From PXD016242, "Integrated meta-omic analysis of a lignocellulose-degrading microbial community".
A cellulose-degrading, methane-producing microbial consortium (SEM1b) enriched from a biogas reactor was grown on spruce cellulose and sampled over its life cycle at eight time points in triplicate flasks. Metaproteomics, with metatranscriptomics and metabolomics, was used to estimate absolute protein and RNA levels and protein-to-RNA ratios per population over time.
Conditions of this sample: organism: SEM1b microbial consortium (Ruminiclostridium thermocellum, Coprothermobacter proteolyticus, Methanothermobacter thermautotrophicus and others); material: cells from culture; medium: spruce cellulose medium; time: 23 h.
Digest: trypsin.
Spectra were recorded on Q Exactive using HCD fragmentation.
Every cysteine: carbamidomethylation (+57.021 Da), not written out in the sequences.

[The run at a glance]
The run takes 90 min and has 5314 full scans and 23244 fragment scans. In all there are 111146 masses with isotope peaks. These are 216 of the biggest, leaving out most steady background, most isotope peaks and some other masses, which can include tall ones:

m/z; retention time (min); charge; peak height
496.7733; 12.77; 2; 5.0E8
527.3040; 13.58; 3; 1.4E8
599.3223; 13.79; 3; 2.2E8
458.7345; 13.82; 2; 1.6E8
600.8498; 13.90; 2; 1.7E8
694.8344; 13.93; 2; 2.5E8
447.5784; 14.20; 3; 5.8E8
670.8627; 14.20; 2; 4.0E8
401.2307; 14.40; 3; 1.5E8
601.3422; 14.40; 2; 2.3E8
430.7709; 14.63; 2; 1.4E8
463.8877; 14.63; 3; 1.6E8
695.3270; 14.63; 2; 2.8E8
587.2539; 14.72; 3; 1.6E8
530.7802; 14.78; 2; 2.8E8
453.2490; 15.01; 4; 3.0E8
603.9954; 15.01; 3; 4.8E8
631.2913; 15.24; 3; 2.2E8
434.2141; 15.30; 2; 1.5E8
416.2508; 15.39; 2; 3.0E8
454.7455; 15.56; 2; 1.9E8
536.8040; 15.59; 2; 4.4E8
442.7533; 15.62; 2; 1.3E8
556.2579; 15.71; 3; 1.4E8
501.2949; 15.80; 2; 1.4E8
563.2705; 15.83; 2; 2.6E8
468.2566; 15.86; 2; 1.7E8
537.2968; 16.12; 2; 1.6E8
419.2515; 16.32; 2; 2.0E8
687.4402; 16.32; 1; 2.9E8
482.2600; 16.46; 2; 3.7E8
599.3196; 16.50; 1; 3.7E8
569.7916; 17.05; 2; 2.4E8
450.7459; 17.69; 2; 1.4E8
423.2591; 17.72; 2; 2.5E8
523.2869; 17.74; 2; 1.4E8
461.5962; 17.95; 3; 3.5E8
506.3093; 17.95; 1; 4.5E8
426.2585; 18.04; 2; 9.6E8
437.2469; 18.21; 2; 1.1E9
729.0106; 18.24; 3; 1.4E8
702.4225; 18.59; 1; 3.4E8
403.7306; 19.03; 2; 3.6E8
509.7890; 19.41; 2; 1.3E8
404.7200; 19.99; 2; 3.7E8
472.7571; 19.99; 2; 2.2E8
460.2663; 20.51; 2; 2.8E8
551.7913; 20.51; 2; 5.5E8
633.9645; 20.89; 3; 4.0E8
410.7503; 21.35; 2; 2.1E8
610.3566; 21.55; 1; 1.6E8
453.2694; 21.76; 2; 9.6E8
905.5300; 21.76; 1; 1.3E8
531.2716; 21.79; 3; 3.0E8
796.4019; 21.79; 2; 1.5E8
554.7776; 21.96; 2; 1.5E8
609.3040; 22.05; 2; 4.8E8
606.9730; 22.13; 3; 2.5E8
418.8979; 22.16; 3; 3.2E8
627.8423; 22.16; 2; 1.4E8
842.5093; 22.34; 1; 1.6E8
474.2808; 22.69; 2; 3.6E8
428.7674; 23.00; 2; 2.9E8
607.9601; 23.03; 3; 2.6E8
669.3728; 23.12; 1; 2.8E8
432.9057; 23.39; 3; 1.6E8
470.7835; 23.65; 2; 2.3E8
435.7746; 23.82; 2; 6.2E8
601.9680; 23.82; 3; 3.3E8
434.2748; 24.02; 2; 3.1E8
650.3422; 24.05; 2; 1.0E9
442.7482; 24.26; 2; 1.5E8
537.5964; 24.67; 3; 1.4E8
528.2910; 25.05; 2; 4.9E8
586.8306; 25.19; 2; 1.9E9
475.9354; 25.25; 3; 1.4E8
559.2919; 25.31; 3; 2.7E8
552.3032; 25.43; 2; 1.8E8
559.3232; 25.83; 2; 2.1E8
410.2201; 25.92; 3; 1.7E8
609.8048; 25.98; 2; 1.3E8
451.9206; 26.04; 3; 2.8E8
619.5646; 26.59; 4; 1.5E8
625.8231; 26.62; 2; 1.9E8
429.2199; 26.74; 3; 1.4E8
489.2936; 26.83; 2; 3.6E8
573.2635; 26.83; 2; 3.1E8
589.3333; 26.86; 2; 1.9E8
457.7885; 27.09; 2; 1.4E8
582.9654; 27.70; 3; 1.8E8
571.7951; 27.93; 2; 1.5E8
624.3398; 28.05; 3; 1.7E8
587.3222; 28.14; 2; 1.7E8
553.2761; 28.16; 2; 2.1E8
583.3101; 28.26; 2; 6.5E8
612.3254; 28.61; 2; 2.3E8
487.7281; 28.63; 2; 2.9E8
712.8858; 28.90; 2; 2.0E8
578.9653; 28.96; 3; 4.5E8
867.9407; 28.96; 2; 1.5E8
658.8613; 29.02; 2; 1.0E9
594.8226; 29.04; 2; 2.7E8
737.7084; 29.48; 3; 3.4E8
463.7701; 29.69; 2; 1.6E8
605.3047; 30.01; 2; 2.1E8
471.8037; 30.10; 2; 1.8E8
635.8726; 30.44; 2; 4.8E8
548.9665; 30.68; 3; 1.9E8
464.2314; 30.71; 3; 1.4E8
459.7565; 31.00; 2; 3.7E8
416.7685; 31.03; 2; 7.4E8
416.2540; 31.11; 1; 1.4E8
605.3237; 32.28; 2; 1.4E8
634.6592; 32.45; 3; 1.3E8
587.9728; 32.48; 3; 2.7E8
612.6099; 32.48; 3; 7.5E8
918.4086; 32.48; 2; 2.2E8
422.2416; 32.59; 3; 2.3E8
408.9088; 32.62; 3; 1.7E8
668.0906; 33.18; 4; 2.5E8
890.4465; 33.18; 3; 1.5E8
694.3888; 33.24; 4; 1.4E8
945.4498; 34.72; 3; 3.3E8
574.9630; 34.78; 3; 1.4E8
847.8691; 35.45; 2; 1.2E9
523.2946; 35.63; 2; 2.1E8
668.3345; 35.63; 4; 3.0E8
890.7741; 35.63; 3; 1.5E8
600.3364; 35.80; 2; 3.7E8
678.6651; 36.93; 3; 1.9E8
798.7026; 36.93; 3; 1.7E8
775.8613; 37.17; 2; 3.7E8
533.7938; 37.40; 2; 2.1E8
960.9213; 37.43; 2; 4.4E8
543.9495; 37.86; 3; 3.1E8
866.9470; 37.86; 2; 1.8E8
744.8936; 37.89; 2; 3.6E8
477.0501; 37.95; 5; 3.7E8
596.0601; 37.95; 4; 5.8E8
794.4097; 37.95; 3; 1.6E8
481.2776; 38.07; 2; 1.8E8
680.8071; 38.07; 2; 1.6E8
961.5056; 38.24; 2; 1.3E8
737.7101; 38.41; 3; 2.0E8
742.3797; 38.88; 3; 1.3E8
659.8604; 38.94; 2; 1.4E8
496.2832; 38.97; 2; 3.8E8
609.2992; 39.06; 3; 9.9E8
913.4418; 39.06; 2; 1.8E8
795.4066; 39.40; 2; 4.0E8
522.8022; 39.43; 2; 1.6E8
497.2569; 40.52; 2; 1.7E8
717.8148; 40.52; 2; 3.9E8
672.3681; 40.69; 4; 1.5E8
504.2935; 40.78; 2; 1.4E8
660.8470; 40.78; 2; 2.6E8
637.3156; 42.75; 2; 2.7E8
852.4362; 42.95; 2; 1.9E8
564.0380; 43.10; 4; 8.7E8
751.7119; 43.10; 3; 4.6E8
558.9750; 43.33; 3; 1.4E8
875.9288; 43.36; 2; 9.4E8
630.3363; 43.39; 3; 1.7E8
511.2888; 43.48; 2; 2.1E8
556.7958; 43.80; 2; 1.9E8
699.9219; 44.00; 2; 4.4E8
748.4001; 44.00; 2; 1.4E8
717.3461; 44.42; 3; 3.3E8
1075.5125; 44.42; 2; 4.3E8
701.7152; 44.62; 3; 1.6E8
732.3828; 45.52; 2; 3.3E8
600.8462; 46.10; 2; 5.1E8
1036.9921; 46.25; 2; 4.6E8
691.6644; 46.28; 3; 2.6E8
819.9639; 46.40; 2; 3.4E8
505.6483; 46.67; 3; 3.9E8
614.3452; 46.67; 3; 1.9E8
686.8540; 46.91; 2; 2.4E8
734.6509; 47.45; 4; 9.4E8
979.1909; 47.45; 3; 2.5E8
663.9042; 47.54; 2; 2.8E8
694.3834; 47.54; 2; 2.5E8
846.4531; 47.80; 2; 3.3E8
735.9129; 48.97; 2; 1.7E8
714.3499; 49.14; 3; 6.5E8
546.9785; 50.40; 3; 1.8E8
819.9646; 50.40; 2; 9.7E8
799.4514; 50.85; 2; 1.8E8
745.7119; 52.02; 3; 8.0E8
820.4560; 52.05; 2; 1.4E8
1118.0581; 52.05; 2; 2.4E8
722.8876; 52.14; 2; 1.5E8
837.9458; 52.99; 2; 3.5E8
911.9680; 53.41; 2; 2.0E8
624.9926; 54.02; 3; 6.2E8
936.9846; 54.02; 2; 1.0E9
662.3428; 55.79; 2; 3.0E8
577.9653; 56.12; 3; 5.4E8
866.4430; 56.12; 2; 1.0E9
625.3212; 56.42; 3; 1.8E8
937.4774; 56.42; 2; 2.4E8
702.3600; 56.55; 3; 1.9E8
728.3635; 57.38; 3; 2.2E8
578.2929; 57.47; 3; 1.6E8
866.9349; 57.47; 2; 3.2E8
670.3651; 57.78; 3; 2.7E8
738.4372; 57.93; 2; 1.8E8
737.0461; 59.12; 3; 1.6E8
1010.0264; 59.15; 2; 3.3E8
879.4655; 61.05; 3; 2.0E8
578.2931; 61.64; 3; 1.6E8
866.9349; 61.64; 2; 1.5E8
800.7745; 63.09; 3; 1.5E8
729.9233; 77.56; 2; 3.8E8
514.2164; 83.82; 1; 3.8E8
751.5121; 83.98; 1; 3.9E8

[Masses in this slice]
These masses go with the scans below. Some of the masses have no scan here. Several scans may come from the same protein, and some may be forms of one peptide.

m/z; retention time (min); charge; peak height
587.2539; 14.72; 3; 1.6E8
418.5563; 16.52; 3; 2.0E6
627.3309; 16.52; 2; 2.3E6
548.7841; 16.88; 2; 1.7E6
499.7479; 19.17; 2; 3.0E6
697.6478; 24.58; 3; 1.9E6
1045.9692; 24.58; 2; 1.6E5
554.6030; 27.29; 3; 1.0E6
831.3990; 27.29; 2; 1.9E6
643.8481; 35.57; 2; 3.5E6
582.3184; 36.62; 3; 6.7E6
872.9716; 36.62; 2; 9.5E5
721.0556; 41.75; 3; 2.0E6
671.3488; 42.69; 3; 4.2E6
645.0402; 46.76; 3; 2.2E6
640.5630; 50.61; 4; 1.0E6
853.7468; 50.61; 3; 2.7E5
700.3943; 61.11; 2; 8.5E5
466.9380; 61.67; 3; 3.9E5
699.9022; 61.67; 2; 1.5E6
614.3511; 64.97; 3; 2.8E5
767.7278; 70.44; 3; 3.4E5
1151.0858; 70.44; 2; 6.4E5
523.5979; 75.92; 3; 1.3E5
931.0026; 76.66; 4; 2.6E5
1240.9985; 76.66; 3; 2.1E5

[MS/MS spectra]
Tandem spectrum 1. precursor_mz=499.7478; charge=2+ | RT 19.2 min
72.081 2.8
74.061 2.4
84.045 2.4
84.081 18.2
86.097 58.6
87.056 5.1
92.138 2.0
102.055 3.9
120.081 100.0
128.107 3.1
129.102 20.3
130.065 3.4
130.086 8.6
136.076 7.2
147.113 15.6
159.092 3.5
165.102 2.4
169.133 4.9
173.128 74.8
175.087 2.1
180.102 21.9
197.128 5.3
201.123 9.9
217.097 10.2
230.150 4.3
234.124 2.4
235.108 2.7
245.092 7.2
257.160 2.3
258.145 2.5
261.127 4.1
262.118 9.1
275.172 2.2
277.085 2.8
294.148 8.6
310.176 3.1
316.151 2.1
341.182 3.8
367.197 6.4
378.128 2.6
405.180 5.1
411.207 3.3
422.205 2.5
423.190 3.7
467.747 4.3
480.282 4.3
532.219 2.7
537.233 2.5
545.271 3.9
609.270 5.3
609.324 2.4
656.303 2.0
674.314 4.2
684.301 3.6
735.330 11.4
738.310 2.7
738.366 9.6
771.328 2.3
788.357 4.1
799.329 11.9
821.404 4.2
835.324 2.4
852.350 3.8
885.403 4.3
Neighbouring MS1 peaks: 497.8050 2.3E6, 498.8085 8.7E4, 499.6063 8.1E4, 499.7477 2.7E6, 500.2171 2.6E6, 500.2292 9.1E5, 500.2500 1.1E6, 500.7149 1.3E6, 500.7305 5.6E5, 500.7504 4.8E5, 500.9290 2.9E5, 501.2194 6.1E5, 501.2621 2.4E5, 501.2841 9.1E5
Annotation: no assignments
Rank 1: not identified

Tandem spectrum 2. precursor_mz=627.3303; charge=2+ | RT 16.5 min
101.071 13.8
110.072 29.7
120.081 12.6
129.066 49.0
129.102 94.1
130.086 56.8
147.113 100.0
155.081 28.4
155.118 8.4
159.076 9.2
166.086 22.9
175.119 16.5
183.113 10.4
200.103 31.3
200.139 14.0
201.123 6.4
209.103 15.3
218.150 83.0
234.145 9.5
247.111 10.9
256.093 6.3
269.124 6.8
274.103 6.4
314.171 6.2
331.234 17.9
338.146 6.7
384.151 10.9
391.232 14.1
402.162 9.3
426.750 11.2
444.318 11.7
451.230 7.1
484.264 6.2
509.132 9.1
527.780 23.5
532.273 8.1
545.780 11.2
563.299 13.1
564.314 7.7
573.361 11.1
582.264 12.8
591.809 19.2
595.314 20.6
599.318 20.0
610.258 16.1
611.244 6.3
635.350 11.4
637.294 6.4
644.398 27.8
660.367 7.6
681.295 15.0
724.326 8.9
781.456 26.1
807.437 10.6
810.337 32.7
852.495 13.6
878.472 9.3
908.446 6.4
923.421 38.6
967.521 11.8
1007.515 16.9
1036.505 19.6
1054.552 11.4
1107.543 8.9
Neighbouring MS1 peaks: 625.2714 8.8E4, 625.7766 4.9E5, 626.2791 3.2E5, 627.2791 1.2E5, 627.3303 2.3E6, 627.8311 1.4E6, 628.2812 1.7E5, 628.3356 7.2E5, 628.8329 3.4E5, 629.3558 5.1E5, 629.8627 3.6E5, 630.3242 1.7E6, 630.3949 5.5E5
Annotation:
147.113: y1
218.150: y2
331.234: y3
444.318: y4
573.361: y5
644.398: y6
781.456: y7
391.232: y7++
852.495: y8
426.750: y8++
967.521: y9
484.264: y9++
1054.552: y10
527.780: y10++
563.299: y11++
591.809: y12++
129.066: b2
200.103: b3
402.162: b5
610.258: b7
681.295: b8
810.337: b9
923.421: b10
1036.505: b11
1107.543: b12
129.102: y1-H2O
130.086: y1-NH3
200.139: y2-H2O
201.123: y2-NH3
269.124: b4-H2O
384.151: b5-H2O
101.071: a2
582.264: a7
159.076: internal AS
209.103: internal AH
256.093: internal ASD-H2O
274.103: internal ASD
314.171: internal AEL
338.146: internal HAE
451.230: internal HAEL
110.072: imm(H)
Rank 1: AGASDAHAELLAK
Estimated confidence: 0.99
Source protein: M18 family aminopeptidase (apeA, L7VNQ9, Thermoclostridium stercorarium)

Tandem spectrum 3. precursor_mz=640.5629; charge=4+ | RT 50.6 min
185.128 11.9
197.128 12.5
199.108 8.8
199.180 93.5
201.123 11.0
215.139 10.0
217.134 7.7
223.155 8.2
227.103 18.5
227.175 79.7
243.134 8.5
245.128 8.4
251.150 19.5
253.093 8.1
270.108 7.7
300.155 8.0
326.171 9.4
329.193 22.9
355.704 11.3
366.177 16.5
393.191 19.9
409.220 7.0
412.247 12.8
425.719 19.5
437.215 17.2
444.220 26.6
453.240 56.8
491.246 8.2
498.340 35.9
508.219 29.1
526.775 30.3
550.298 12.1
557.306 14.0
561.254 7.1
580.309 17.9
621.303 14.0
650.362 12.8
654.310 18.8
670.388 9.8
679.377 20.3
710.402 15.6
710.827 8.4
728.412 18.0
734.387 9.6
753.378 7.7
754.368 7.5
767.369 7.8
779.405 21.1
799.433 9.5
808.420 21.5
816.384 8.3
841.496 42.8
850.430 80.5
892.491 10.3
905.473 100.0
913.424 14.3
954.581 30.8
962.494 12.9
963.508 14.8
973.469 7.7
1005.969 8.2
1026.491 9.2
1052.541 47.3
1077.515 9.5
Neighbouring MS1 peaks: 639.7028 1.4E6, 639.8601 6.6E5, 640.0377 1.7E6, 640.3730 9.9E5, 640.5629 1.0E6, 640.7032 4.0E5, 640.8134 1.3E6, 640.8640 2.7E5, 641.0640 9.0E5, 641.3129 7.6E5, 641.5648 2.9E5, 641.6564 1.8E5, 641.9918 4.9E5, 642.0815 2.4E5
Annotation:
393.191: y3
508.219: y4
621.303: y5
734.387: y6
1026.491: y8
185.128: b2
300.155: b3
550.298: b5
767.369: b13++
913.424: b15++
329.193: y3-CH4SO
444.220: y4-CH4SO
557.306: y5-CH4SO
670.388: y6-CH4SO
799.433: y7-CH4SO
962.494: y8-CH4SO
1077.515: y9-CH4SO
Rank 1: LADIHLQLDFDHDYELLDAM[Oxidation]R
Estimated confidence: 0.90
Source protein: Formylmethanofuran dehydrogenase subunit B (DNK57_03445, A0A842YQB5, Methanothermobacter thermautotrophicus)
Probably mixed in: LIFPEVYLER, 2+, precursor 639.86. Ions: b2 227.175, y4 580.309, y5 679.377, y6 808.420, y7 905.473, y8 1052.541

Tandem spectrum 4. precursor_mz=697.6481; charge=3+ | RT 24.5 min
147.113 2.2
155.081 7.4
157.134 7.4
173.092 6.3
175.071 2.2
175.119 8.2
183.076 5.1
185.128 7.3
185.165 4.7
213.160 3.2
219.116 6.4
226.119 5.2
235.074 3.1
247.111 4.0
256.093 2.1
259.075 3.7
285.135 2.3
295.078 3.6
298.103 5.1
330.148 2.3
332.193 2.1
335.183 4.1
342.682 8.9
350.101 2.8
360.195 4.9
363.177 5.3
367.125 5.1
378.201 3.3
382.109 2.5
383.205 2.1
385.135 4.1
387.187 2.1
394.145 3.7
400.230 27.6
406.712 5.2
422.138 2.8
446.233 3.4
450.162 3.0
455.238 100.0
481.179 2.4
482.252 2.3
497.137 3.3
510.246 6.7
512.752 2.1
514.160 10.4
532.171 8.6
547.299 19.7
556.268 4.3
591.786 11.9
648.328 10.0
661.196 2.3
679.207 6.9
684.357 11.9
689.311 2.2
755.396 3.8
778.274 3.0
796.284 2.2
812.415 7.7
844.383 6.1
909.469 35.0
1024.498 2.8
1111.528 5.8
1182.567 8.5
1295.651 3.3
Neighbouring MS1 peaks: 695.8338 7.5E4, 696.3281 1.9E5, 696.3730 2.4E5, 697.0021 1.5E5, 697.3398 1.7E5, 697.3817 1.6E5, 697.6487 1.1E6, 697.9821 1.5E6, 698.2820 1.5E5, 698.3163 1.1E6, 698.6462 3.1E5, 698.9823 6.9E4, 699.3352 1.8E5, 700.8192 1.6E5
Annotation:
175.119: y1
400.230: y3
547.299: y4
684.357: y5
342.682: y5++
755.396: y6
378.201: y6++
812.415: y7
406.712: y7++
909.469: y8
455.238: y8++
1024.498: y9
512.752: y9++
1111.528: y10
556.268: y10++
1182.567: y11
591.786: y11++
1295.651: y12
648.328: y12++
796.284: b7
383.205: y3-NH3
183.076: b2-H2O
298.103: b3-H2O
385.135: b4-H2O
532.171: b5-H2O
679.207: b6-H2O
778.274: b7-H2O
173.092: a2
155.081: internal PG
157.134: internal IA-CO
185.128: internal IA
185.165: internal VI-CO
213.160: internal VI
219.116: internal M[Oxidation]V-CO
226.119: internal PQ
235.074: internal SM[Oxidation]
247.111: internal M[Oxidation]V
285.135: internal HF
295.078: internal M[Oxidation]M[Oxidation]
350.101: internal DSM[Oxidation]
360.195: internal M[Oxidation]VI
363.177: internal PGAH
382.109: internal SM[Oxidation]M[Oxidation]
387.187: internal IASD
394.145: internal M[Oxidation]M[Oxidation]V
481.179: internal SM[Oxidation]M[Oxidation]V
497.137: internal DSM[Oxidation]M[Oxidation]
510.246: internal HFPQ
Rank 1: EADSM[Oxidation]M[Oxidation]VIASDPGAHFPQR
Estimated confidence: 0.99
Source protein: Formylmethanofuran dehydrogenase subunit B (DNK57_03445, A0A842YQB5, Methanothermobacter thermautotrophicus)

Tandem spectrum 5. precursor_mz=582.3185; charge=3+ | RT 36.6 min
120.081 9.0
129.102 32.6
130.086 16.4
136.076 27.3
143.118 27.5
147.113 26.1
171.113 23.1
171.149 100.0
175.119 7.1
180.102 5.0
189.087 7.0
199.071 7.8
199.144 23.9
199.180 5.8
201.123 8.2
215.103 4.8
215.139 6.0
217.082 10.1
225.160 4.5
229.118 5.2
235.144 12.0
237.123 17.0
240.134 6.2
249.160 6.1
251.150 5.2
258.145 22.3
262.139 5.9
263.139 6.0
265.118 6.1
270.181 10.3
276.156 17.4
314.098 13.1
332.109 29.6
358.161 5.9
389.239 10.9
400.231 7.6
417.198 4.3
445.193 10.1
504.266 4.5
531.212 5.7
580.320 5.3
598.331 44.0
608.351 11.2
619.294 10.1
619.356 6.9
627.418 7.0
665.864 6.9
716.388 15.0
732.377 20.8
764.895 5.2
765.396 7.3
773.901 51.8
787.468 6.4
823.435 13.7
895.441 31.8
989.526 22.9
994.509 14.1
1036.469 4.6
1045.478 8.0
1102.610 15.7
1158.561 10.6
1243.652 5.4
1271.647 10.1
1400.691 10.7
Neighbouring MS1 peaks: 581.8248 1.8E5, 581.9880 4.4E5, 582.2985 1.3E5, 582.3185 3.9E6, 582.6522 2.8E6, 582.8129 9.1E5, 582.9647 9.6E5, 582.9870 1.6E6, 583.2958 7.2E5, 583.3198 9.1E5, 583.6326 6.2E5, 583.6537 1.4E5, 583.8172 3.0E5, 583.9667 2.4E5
Annotation:
147.113: y1
276.156: y2
389.239: y3
787.468: y6
989.526: y8
1102.610: y9
608.351: y10++
665.864: y11++
716.388: y12++
773.901: y13++
823.435: y14++
199.144: b2
129.102: y1-H2O
130.086: y1-NH3
258.145: y2-H2O
764.895: y13-H2O++
171.149: a2
189.087: internal DT-CO
199.071: internal DT-H2O
201.123: internal LS
215.103: internal VD
217.082: internal DT
229.118: internal DL
314.098: internal DTD-H2O
332.109: internal DTD
445.193: internal DTDL
765.396: y13-H2O++ iso1
Rank 1: VVDTDLLSDREILEK
Estimated confidence: 0.99
Source protein: Formylmethanofuran dehydrogenase subunit B (DNK57_03445, A0A842YQB5, Methanothermobacter thermautotrophicus)

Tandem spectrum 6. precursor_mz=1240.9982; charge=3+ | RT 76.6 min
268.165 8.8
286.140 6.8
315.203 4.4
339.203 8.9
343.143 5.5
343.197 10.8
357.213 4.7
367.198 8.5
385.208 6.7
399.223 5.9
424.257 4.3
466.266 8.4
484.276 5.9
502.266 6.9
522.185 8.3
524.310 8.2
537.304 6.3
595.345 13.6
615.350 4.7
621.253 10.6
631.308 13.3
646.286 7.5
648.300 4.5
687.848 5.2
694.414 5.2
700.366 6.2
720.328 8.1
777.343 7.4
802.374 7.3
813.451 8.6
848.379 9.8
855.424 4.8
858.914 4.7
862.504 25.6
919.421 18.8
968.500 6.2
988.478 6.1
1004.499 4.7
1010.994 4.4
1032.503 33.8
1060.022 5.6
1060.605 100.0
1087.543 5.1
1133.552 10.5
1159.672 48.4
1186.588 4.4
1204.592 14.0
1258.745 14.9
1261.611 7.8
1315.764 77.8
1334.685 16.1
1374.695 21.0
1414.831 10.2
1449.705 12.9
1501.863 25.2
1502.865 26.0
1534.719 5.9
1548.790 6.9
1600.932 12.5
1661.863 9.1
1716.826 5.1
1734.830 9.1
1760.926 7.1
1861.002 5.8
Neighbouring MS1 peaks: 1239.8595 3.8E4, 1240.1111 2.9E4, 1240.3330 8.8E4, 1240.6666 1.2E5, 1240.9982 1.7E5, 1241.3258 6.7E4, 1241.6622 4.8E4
Annotation:
524.310: y4
595.345: y5
694.414: y6
862.504: y8
1060.605: y10
1159.672: y11
1258.745: y12
1315.764: y13
268.165: internal PAV
286.140: internal GLD
339.203: internal PAVA
343.197: internal LTAG
357.213: internal AALT
367.198: internal PTPA
385.208: internal LEAA
466.266: internal PTPAV
502.266: internal PAVAY
537.304: internal PTPAVA
615.350: internal PAVAYL
Rank 1: KSGDMLEAALTAGICSTGLDVISLGVVPTPAVAYLTK with an M+2 precursor
Estimated confidence: 0.60
Other contenders: another sequence or form (confidence 0.40)
Source protein: Phosphoglucosamine mutase (glmM, A0A1H2VB99, Tepidimicrobium xylanilyticum), if the peptide is right

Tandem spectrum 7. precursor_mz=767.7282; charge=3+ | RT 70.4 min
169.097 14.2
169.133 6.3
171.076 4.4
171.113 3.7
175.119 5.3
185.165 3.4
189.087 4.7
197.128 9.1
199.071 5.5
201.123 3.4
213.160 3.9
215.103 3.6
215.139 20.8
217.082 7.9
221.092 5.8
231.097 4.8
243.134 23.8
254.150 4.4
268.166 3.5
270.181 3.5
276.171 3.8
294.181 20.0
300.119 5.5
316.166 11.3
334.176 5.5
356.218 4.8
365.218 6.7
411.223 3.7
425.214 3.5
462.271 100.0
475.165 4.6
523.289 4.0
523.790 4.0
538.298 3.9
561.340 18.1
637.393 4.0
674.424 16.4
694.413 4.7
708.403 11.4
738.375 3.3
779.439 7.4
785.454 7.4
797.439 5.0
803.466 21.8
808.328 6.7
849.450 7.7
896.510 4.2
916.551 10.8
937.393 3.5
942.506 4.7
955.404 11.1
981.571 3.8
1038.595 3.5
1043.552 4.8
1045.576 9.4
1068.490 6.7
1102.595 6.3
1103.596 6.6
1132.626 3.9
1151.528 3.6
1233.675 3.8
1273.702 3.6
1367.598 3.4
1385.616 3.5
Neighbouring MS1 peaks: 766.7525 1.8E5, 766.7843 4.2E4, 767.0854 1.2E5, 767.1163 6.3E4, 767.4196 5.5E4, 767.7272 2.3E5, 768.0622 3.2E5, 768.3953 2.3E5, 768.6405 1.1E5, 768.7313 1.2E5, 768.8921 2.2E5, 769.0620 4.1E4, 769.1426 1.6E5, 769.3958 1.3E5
Annotation:
294.181: y2
365.218: y3
462.271: y4
561.340: y5
674.424: y6
803.466: y7
916.551: y8
1132.626: y10
1233.675: y11
221.092: b2
334.176: b3
808.328: b7
955.404: b8
1068.490: b9
1385.616: b12
276.171: y2-H2O
785.454: y7-H2O
316.166: b3-H2O
937.393: b8-H2O
1151.528: b10-H2O
1367.598: b12-H2O
169.097: internal PA
169.133: internal VP-CO
171.076: internal TS-H2O
171.113: internal GI
185.165: internal LV-CO
189.087: internal TS
197.128: internal VP
199.071: internal SE-H2O
213.160: internal LV
215.139: internal IT
217.082: internal SE
231.097: internal TE
243.134: internal EL
268.166: internal VPA
356.218: internal LEL
475.165: internal TEED
Rank 1: YGITEEDFLTSELELVPAFK
Estimated confidence: 0.99
Source protein: M18 family aminopeptidase (apeA, L7VNQ9, Thermoclostridium stercorarium)
Probably mixed in: LPAELLGPVCDM[Oxidation]CSALTAITYAGILSYR, 4+, precursor 768.64. Ions: y1 175.119, b4 411.223, y3 425.214, y4 538.298, b6 637.393, b7 694.413, y6 708.403, y7 779.439, y8 942.506, y9 1043.552

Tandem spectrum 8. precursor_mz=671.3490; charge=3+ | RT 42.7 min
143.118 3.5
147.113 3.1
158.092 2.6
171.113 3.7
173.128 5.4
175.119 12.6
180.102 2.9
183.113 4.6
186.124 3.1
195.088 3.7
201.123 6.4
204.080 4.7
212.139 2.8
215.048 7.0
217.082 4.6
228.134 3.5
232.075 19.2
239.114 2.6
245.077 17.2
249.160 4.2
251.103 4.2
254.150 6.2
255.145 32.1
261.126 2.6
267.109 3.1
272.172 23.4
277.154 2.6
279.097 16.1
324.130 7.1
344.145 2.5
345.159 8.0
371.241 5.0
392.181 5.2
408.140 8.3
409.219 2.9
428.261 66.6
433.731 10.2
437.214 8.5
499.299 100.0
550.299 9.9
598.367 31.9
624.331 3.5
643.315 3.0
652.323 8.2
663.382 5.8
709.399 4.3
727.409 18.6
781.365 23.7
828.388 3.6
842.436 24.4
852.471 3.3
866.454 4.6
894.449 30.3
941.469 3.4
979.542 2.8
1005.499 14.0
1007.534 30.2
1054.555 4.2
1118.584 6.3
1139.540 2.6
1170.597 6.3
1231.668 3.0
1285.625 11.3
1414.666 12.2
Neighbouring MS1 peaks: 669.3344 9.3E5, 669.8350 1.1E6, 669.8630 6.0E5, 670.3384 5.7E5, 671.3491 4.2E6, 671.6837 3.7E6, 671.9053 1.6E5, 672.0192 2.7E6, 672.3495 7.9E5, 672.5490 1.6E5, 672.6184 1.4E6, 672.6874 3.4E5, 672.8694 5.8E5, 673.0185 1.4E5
Annotation:
175.119: y1
272.172: y2
371.241: y3
186.124: y3++
428.261: y4
499.299: y5
598.367: y6
727.409: y7
842.436: y8
1005.499: y9
1118.584: y10
1231.668: y11
232.075: b2
345.159: b3
652.323: b6
781.365: b7
894.449: b8
1007.534: b9
1170.597: b10
1285.625: b11
643.315: b11++
1414.666: b12
158.092: y1-NH3
255.145: y2-NH3
709.399: y7-H2O
204.080: a2
624.331: a6
866.454: a8
979.542: a9
143.118: internal LG-CO
171.113: internal LG
195.088: internal GH
217.082: internal DE-CO
228.134: internal VAG
239.114: internal HE-CO
245.077: internal DE
249.160: internal LY-CO
251.103: internal YD-CO
254.150: internal GVP
267.109: internal HE
277.154: internal LY
279.097: internal YD
324.130: internal GHE
344.145: internal DEV
392.181: internal LYD
408.140: internal YDE
437.214: internal LGHE
Rank 1: ACLLGHEILYDEVAGVPR
Estimated confidence: 0.99
Source protein: a variant or close relative of Formylmethanofuran dehydrogenase subunit B (DNK57_03445, A0A842YQB5, Methanothermobacter thermautotrophicus)

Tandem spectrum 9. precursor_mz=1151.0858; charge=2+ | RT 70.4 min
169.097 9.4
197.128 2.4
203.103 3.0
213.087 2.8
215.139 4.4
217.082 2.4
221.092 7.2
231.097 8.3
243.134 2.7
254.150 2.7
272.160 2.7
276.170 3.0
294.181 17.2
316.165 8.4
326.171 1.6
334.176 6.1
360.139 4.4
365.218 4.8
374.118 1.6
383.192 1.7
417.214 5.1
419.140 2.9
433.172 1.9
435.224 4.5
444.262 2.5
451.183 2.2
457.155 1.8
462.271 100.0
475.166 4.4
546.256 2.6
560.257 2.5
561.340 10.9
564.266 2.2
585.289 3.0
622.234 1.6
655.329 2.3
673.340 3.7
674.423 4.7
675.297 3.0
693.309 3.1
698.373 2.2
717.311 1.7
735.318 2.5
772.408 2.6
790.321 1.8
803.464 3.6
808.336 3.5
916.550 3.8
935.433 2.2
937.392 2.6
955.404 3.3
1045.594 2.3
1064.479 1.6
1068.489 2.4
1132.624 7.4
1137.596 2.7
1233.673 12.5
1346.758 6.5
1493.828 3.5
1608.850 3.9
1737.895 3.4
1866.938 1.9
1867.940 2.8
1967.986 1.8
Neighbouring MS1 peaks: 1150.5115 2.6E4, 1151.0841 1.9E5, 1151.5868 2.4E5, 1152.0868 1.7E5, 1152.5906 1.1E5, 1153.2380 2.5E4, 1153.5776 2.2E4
Same neutral mass as scan 7, in a different charge state and at about the same time. Recurring here: that scan's y3, y4, y5, y6, y7, y8, y10 and y11.
Annotation:
294.181: y2
365.218: y3
462.271: y4
561.340: y5
674.423: y6
803.464: y7
916.550: y8
1045.594: y9
1132.624: y10
1233.673: y11
1346.758: y12
1493.828: y13
1608.850: y14
1737.895: y15
1866.938: y16
1967.986: y17
221.092: b2
334.176: b3
435.224: b4
564.266: b5
693.309: b6
808.336: b7
955.404: b8
1068.489: b9
276.170: y2-H2O
444.262: y4-H2O
316.165: b3-H2O
417.214: b4-H2O
546.256: b5-H2O
675.297: b6-H2O
790.321: b7-H2O
937.392: b8-H2O
169.097: internal PA
197.128: internal VP
203.103: internal TE-CO
213.087: internal TE-H2O
215.139: internal IT
217.082: internal SE
231.097: internal TE
243.134: internal EL
254.150: internal GIT-H2O
272.160: internal GIT
360.139: internal TEE
374.118: internal EED
475.166: internal TEED
1867.940: y16 iso1
Rank 1: YGITEEDFLTSELELVPAFK
Estimated confidence: 0.99
Source protein: M18 family aminopeptidase (apeA, L7VNQ9, Thermoclostridium stercorarium)

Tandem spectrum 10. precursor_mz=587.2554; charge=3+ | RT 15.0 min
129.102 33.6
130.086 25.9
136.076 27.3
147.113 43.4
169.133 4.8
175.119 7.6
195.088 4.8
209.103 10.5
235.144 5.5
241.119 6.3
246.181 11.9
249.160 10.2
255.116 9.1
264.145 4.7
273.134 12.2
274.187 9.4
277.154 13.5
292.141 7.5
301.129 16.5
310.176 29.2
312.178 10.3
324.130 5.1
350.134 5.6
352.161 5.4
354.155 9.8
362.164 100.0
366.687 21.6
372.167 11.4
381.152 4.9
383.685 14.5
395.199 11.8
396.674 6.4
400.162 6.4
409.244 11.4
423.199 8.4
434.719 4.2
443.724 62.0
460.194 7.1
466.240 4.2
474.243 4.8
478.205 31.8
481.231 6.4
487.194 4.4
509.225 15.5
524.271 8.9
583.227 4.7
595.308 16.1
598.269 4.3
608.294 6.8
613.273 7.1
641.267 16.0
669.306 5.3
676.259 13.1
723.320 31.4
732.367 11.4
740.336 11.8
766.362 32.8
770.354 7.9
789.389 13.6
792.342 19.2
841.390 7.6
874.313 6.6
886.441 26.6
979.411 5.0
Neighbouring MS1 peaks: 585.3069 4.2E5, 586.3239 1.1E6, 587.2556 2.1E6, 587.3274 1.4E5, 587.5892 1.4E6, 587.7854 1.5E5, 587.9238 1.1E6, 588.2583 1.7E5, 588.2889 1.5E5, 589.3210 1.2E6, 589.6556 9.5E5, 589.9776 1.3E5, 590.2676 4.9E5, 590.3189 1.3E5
Annotation: no assignments
Rank 1: no confident match

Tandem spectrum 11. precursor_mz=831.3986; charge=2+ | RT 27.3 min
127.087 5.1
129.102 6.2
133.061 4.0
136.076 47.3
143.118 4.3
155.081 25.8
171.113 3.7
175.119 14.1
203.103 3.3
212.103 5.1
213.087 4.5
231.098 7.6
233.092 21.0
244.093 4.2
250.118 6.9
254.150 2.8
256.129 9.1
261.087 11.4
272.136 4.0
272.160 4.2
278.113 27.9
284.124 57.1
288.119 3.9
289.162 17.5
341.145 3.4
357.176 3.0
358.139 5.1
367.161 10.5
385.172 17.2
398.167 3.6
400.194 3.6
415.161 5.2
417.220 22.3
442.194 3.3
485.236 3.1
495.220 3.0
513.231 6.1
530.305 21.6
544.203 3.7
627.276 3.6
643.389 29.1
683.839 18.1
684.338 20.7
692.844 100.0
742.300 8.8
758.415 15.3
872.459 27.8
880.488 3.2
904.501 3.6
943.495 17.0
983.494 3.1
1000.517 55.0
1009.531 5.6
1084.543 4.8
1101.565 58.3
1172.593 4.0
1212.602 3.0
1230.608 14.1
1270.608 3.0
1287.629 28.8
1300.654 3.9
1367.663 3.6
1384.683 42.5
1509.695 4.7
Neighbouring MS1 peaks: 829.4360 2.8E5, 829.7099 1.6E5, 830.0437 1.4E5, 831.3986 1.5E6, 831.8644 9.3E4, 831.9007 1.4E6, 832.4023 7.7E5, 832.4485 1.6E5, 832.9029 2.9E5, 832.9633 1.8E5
Annotation:
175.119: y1
289.162: y2
417.220: y3
530.305: y4
643.389: y5
758.415: y6
872.459: y7
943.495: y8
1000.517: y9
1101.565: y10
1230.608: y11
1287.629: y12
1384.683: y13
692.844: y13++
278.113: b2
272.136: y2-NH3
400.194: y3-NH3
983.494: y9-NH3
1084.543: y10-NH3
1212.602: y11-H2O
1270.608: y12-NH3
1367.663: y13-NH3
683.839: y13-H2O++
684.338: y13-NH3++
261.087: b2-NH3
358.139: b3-NH3
415.161: b4-NH3
544.203: b5-NH3
250.118: a2
127.087: internal PG-CO
155.081: internal PG
203.103: internal ET-CO
212.103: internal NP
213.087: internal ET-H2O
231.098: internal ET
284.124: internal PGE
288.119: internal GET
385.172: internal PGET
398.167: internal NPGE
442.194: internal PGETG
513.231: internal PGETGA
136.076: imm(Y)
Rank 1: YNPGETGANDLLQNR
Estimated confidence: 0.99
Source protein: Formylmethanofuran dehydrogenase subunit B (DNK57_03445, A0A842YQB5, Methanothermobacter thermautotrophicus)

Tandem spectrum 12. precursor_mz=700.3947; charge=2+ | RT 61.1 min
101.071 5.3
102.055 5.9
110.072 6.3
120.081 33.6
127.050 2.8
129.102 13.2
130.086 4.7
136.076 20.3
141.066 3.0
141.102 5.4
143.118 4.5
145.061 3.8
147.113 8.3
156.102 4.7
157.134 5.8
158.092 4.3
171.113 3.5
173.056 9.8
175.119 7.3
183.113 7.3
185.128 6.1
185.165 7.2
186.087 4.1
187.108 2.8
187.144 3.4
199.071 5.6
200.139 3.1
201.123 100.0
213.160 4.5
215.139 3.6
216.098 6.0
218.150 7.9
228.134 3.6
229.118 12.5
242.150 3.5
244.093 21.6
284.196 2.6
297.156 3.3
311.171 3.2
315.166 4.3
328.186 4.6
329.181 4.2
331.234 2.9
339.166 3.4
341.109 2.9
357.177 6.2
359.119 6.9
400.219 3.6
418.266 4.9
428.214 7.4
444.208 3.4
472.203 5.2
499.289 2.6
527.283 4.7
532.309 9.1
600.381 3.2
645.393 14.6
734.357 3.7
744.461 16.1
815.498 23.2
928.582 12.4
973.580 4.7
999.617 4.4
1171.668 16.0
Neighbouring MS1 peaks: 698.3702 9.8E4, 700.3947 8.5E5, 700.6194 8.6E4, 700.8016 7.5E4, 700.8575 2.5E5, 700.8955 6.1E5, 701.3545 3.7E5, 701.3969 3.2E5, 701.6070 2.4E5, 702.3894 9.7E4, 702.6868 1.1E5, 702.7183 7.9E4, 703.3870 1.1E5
Annotation:
147.113: y1
218.150: y2
331.234: y3
418.266: y4
532.309: y5
645.393: y6
744.461: y7
815.498: y8
928.582: y9
999.617: y10
1171.668: y12
229.118: b2
472.203: b5
129.102: y1-H2O
130.086: y1-NH3
200.139: y2-H2O
201.123: a2
444.208: a5
143.118: internal AV-CO
145.061: internal N[Deamidated]G-CO
157.134: internal AL-CO
171.113: internal AV
173.056: internal N[Deamidated]G
185.128: internal AL
185.165: internal VL-CO
213.160: internal VL
228.134: internal LN
242.150: internal GAL
244.093: internal N[Deamidated]GA
284.196: internal LAV
297.156: internal LNS-H2O
315.166: internal LNS
357.177: internal IN[Deamidated]GA
Rank 1: DIN[Deamidated]GALAVLNSIAK
Estimated confidence: 0.98
Source protein: Formate acetyltransferase (Cthe_0505, A3DCR3, Acetivibrio thermocellus)

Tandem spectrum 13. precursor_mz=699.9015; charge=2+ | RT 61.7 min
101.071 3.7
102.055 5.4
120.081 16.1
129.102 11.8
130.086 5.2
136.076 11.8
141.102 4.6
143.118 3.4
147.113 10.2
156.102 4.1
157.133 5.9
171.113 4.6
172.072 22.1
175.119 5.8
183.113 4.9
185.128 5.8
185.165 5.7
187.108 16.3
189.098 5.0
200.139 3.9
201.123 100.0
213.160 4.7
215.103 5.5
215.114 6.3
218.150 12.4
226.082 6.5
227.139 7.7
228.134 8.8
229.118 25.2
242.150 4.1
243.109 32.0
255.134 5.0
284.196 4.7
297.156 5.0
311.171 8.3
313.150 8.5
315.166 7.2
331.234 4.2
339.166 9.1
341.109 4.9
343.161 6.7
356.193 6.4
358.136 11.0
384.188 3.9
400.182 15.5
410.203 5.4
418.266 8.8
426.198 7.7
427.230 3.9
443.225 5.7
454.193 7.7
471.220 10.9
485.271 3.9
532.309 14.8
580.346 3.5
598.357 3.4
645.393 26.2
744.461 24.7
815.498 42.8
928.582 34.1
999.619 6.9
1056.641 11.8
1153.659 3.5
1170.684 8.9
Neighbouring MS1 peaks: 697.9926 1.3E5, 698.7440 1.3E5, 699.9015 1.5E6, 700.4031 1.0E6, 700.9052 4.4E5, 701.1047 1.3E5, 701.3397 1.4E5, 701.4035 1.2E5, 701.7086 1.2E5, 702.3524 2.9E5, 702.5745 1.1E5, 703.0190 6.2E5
Relative to scan 12, this peptide measures about 0.99 Da lighter. The peaks in common include scan 12's y3, y4, y5, y6, y7, y8, y9 and y10. Moved by the same mass: that scan's b5 to 471.220, y12 to 1170.684.
Annotation:
147.113: y1
218.150: y2
331.234: y3
418.266: y4
532.309: y5
645.393: y6
744.461: y7
815.498: y8
928.582: y9
999.619: y10
1056.641: y11
1170.684: y12
229.118: b2
343.161: b3
400.182: b4
471.220: b5
129.102: y1-H2O
130.086: y1-NH3
200.139: y2-H2O
1153.659: y12-NH3
454.193: b5-NH3
201.123: a2
315.166: a3
443.225: a5
143.118: internal AV-CO
157.133: internal AL-CO
171.113: internal AV
172.072: internal NG
185.128: internal AL
185.165: internal VL-CO
213.160: internal VL
228.134: internal IN
242.150: internal GAL
243.109: internal NGA
284.196: internal LAV
356.193: internal INGA
Rank 1: DINGALAVLNSIAK
Estimated confidence: 0.99
Source protein: Formate acetyltransferase (Cthe_0505, A3DCR3, Acetivibrio thermocellus)

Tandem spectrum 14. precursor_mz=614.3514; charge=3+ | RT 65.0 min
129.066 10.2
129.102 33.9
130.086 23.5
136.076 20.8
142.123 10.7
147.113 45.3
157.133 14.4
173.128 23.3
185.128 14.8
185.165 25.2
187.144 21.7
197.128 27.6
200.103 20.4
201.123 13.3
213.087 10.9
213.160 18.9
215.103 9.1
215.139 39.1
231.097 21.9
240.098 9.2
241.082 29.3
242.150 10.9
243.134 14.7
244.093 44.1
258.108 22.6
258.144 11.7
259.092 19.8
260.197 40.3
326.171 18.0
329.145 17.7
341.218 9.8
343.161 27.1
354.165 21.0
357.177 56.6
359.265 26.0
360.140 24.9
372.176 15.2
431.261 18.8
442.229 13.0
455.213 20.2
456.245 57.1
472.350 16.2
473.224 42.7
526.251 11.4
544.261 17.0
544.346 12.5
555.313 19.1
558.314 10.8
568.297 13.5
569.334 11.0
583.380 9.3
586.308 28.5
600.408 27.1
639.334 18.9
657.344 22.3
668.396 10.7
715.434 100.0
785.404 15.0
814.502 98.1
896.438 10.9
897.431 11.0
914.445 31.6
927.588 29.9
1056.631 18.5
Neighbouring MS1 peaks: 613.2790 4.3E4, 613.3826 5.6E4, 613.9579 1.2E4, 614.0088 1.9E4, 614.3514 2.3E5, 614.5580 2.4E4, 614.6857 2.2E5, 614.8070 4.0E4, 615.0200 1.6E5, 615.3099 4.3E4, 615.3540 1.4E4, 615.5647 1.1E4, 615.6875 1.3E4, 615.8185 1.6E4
Annotation:
147.113: y1
260.197: y2
359.265: y3
472.350: y4
600.408: y5
715.434: y6
814.502: y7
927.588: y8
1056.631: y9
215.139: b2
473.224: b4
586.308: b5
657.344: b6
785.404: b7
914.445: b8
129.102: y1-H2O
130.086: y1-NH3
583.380: y5-NH3
197.128: b2-H2O
326.171: b3-H2O
455.213: b4-H2O
568.297: b5-H2O
639.334: b6-H2O
896.438: b8-H2O
187.144: a2
558.314: a5
157.133: internal LA-CO
185.128: internal LA
185.165: internal LV-CO
200.103: internal AQ
213.087: internal TE-H2O
213.160: internal LV
215.103: internal VD
231.097: internal TE
240.098: internal QE-H2O
241.082: internal EE-H2O
242.150: internal QL
243.134: internal EL
244.093: internal DQ
258.108: internal QE
259.092: internal EE
329.145: internal AQE
341.218: internal QLV
343.161: internal VDQ
354.165: internal EEL-H2O
357.177: internal DQL
360.140: internal TEE
372.176: internal EEL
442.229: internal ELAQ
456.245: internal LVDQ
Rank 1: LTEELAQELVDQLVIK
Estimated confidence: 0.99
Source protein: Formate acetyltransferase (Cthe_0505, A3DCR3, Acetivibrio thermocellus)

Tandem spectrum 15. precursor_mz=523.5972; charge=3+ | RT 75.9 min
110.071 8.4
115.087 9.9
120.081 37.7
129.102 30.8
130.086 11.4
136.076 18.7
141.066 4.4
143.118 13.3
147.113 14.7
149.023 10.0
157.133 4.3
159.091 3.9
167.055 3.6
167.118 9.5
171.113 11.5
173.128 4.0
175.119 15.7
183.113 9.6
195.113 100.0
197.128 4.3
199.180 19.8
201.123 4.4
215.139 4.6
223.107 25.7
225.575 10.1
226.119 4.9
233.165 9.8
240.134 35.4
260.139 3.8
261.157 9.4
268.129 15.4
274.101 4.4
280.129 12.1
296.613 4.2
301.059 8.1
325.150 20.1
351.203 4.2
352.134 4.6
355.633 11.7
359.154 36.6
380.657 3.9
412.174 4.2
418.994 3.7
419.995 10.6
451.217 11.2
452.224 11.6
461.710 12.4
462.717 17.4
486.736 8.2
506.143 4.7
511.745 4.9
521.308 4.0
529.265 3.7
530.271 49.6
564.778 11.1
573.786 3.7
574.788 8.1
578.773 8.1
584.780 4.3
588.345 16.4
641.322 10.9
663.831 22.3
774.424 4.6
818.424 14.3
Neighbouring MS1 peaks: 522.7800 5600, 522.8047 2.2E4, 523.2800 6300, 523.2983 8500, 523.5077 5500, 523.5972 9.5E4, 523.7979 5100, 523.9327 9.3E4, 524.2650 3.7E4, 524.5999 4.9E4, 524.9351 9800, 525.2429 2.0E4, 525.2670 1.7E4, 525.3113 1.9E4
Annotation: no assignments
Rank 1: no peptide assigned

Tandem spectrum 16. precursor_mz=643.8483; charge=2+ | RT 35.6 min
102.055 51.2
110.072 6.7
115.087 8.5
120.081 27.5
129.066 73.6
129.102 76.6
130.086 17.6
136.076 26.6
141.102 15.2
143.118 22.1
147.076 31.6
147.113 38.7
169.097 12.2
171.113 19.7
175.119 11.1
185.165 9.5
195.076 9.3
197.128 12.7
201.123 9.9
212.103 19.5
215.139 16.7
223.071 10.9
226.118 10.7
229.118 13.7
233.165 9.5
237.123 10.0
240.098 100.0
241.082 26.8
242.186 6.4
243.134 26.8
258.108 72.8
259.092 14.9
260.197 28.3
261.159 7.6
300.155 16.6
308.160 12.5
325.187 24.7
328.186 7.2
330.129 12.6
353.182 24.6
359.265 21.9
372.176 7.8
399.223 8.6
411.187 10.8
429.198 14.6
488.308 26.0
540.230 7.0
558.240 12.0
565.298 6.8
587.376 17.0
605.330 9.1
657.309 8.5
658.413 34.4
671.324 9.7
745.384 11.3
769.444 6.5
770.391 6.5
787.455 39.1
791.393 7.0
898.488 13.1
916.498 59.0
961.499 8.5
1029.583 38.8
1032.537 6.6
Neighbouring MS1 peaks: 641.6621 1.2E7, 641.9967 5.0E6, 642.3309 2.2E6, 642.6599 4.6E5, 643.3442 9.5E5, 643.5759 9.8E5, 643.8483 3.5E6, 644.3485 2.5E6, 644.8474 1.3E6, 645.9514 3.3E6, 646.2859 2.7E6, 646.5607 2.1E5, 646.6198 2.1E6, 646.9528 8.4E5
Annotation:
147.113: y1
260.197: y2
359.265: y3
488.308: y4
587.376: y5
658.413: y6
787.455: y7
916.498: y8
1029.583: y9
258.108: b2
129.102: y1-H2O
130.086: y1-NH3
242.186: y2-H2O
769.444: y7-H2O
898.488: y8-H2O
240.098: b2-H2O
241.082: b2-NH3
353.182: b3-H2O
102.055: a1
143.118: internal AV-CO
171.113: internal AV
201.123: internal VE-CO
215.139: internal IE-CO
229.118: internal VE
243.134: internal IE
259.092: internal EE
300.155: internal EAV
328.186: internal VEV
330.129: internal EEA
372.176: internal IEE
399.223: internal AVEV
429.198: internal EEAV
Rank 1: EQIEEAVEVLK
Estimated confidence: 0.99
Source protein: Formylmethanofuran dehydrogenase subunit B (DNK57_03445, A0A842YQB5, Methanothermobacter thermautotrophicus)

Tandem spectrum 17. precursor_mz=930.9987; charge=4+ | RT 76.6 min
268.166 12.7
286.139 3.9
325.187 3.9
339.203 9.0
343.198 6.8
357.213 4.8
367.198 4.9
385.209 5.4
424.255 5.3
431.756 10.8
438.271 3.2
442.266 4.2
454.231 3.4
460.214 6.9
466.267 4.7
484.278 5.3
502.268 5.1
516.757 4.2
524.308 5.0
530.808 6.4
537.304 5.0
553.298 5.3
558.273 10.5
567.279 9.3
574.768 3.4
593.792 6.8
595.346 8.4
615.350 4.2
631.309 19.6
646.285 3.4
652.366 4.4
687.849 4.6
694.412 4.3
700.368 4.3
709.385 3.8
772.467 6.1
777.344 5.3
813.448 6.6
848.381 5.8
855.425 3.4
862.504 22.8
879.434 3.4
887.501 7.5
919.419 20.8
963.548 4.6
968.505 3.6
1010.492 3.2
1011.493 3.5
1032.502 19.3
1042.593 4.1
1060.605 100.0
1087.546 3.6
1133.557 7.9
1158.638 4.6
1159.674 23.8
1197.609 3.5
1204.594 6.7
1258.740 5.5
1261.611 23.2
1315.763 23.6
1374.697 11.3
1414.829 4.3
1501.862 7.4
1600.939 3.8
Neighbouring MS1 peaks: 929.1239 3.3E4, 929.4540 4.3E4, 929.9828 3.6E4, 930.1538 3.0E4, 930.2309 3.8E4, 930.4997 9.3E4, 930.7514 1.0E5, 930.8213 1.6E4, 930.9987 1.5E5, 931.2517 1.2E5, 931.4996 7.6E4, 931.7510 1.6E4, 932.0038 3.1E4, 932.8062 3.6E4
Annotation:
524.308: y4
595.346: y5
694.412: y6
862.504: y8
431.756: y8++
963.548: y9
1060.605: y10
530.808: y10++
1159.674: y11
1258.740: y12
1315.763: y13
1042.593: y10-H2O
268.166: internal PAV
286.139: internal GLD
339.203: internal PAVA
343.198: internal LTAG
357.213: internal AALT
367.198: internal PTPA
385.209: internal LEAA
466.267: internal PTPAV
502.268: internal PAVAY
537.304: internal PTPAVA
615.350: internal PAVAYL
Rank 1: KSGDMLEAALTAGICSTGLDVISLGVVPTPAVAYLTK with an M+2 precursor
Estimated confidence: 0.90
Source protein: Phosphoglucosamine mutase (glmM, A0A1H2VB99, Tepidimicrobium xylanilyticum)

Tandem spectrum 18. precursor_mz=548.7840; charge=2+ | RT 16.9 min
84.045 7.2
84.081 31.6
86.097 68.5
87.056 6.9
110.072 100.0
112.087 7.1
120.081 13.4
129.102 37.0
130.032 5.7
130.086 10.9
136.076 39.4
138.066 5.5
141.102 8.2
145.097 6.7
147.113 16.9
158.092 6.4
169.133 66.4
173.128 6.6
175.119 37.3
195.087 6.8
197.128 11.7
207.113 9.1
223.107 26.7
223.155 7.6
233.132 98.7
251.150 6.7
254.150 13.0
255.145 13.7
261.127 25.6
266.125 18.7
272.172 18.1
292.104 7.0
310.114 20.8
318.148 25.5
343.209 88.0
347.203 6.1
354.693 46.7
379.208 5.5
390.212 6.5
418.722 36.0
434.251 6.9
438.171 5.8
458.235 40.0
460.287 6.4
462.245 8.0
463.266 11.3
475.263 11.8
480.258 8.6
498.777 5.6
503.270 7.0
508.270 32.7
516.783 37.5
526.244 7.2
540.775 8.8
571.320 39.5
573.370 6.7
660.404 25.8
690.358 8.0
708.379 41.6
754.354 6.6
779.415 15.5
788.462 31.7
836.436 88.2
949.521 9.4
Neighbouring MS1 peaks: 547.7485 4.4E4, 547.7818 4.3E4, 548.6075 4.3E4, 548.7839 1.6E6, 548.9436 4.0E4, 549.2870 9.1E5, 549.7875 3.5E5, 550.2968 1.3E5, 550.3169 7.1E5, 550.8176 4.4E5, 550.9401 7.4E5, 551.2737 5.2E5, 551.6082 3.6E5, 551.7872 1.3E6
Annotation:
175.119: y1
272.172: y2
343.209: y3
458.235: y4
571.320: y5
708.379: y6
354.693: y6++
779.415: y7
390.212: y7++
836.436: y8
418.722: y8++
949.521: y9
475.263: y9++
261.127: b2
318.148: b3
526.244: b5
754.354: b7
158.092: y1-NH3
255.145: y2-NH3
197.128: b2-CH4SO
254.150: b3-CH4SO
462.245: b5-CH4SO
690.358: b7-CH4SO
233.132: a2
516.783: precursor-CH4SO++
223.155: internal HI-CO
251.150: internal HI
266.125: internal GAH
379.208: internal IGAH
86.097: imm(L/I)
110.072: imm(H)
112.087: imm(R-NH3)
Rank 1: M[Oxidation]IGAHIDAPR
Estimated confidence: 0.99
Source protein: M18 family aminopeptidase (apeA, L7VNQ9, Thermoclostridium stercorarium)

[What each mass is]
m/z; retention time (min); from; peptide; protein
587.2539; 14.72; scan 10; unknown; -
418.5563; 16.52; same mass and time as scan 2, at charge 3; AGASDAHAELLAK; apeA
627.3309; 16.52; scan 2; AGASDAHAELLAK; apeA
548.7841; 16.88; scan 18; M[Oxidation]IGAHIDAPR; apeA
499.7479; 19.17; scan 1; unknown; -
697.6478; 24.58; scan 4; EADSM[Oxidation]M[Oxidation]VIASDPGAHFPQR; Formylmethanofuran dehydrogenase subunit B (A0A842YQB5)
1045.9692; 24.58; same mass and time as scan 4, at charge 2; EADSM[Oxidation]M[Oxidation]VIASDPGAHFPQR; Formylmethanofuran dehydrogenase subunit B (A0A842YQB5)
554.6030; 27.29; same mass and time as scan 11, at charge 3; YNPGETGANDLLQNR; Formylmethanofuran dehydrogenase subunit B (A0A842YQB5)
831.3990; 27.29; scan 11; YNPGETGANDLLQNR; Formylmethanofuran dehydrogenase subunit B (A0A842YQB5)
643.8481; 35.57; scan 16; EQIEEAVEVLK; Formylmethanofuran dehydrogenase subunit B (A0A842YQB5)
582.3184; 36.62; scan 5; VVDTDLLSDREILEK; Formylmethanofuran dehydrogenase subunit B (A0A842YQB5)
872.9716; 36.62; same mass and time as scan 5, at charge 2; VVDTDLLSDREILEK; Formylmethanofuran dehydrogenase subunit B (A0A842YQB5)
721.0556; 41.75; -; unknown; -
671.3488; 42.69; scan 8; ACLLGHEILYDEVAGVPR; a variant or close relative of Formylmethanofuran dehydrogenase subunit B (A0A842YQB5)
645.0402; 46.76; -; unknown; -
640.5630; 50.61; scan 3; LADIHLQLDFDHDYELLDAM[Oxidation]R; Formylmethanofuran dehydrogenase subunit B (A0A842YQB5)
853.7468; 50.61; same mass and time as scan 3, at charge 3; LADIHLQLDFDHDYELLDAM[Oxidation]R; Formylmethanofuran dehydrogenase subunit B (A0A842YQB5)
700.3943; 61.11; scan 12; DIN[Deamidated]GALAVLNSIAK; Formate acetyltransferase (A3DCR3)
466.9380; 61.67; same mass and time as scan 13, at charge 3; DINGALAVLNSIAK; Formate acetyltransferase (A3DCR3)
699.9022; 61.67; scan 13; DINGALAVLNSIAK; Formate acetyltransferase (A3DCR3)
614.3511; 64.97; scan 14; LTEELAQELVDQLVIK; Formate acetyltransferase (A3DCR3)
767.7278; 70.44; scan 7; YGITEEDFLTSELELVPAFK; apeA
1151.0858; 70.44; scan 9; YGITEEDFLTSELELVPAFK; apeA
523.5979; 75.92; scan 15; unknown; -
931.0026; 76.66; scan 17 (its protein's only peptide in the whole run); KSGDMLEAALTAGICSTGLDVISLGVVPTPAVAYLTK with an M+2 precursor; glmM (rests on one peptide)
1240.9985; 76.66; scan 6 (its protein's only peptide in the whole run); KSGDMLEAALTAGICSTGLDVISLGVVPTPAVAYLTK with an M+2 precursor (uncertain); glmM, if the peptide is right (rests on one peptide)

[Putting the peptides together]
- Scans 2, 7, 9 and 18: 3 peptides of M18 family aminopeptidase (apeA, L7VNQ9, Thermoclostridium stercorarium). These scans cover residues 111-120, 239-258 and 390-402 of its 478 residues.
- Scans 3, 4, 5, 8, 11 and 16: 6 peptides of Formylmethanofuran dehydrogenase subunit B (DNK57_03445, A0A842YQB5, Methanothermobacter thermautotrophicus) or of its close relatives.
- Scans 12, 13 and 14: 2 peptides of Formate acetyltransferase (Cthe_0505, A3DCR3, Acetivibrio thermocellus). These scans cover residues 285-300 and 628-641 of its 742 residues.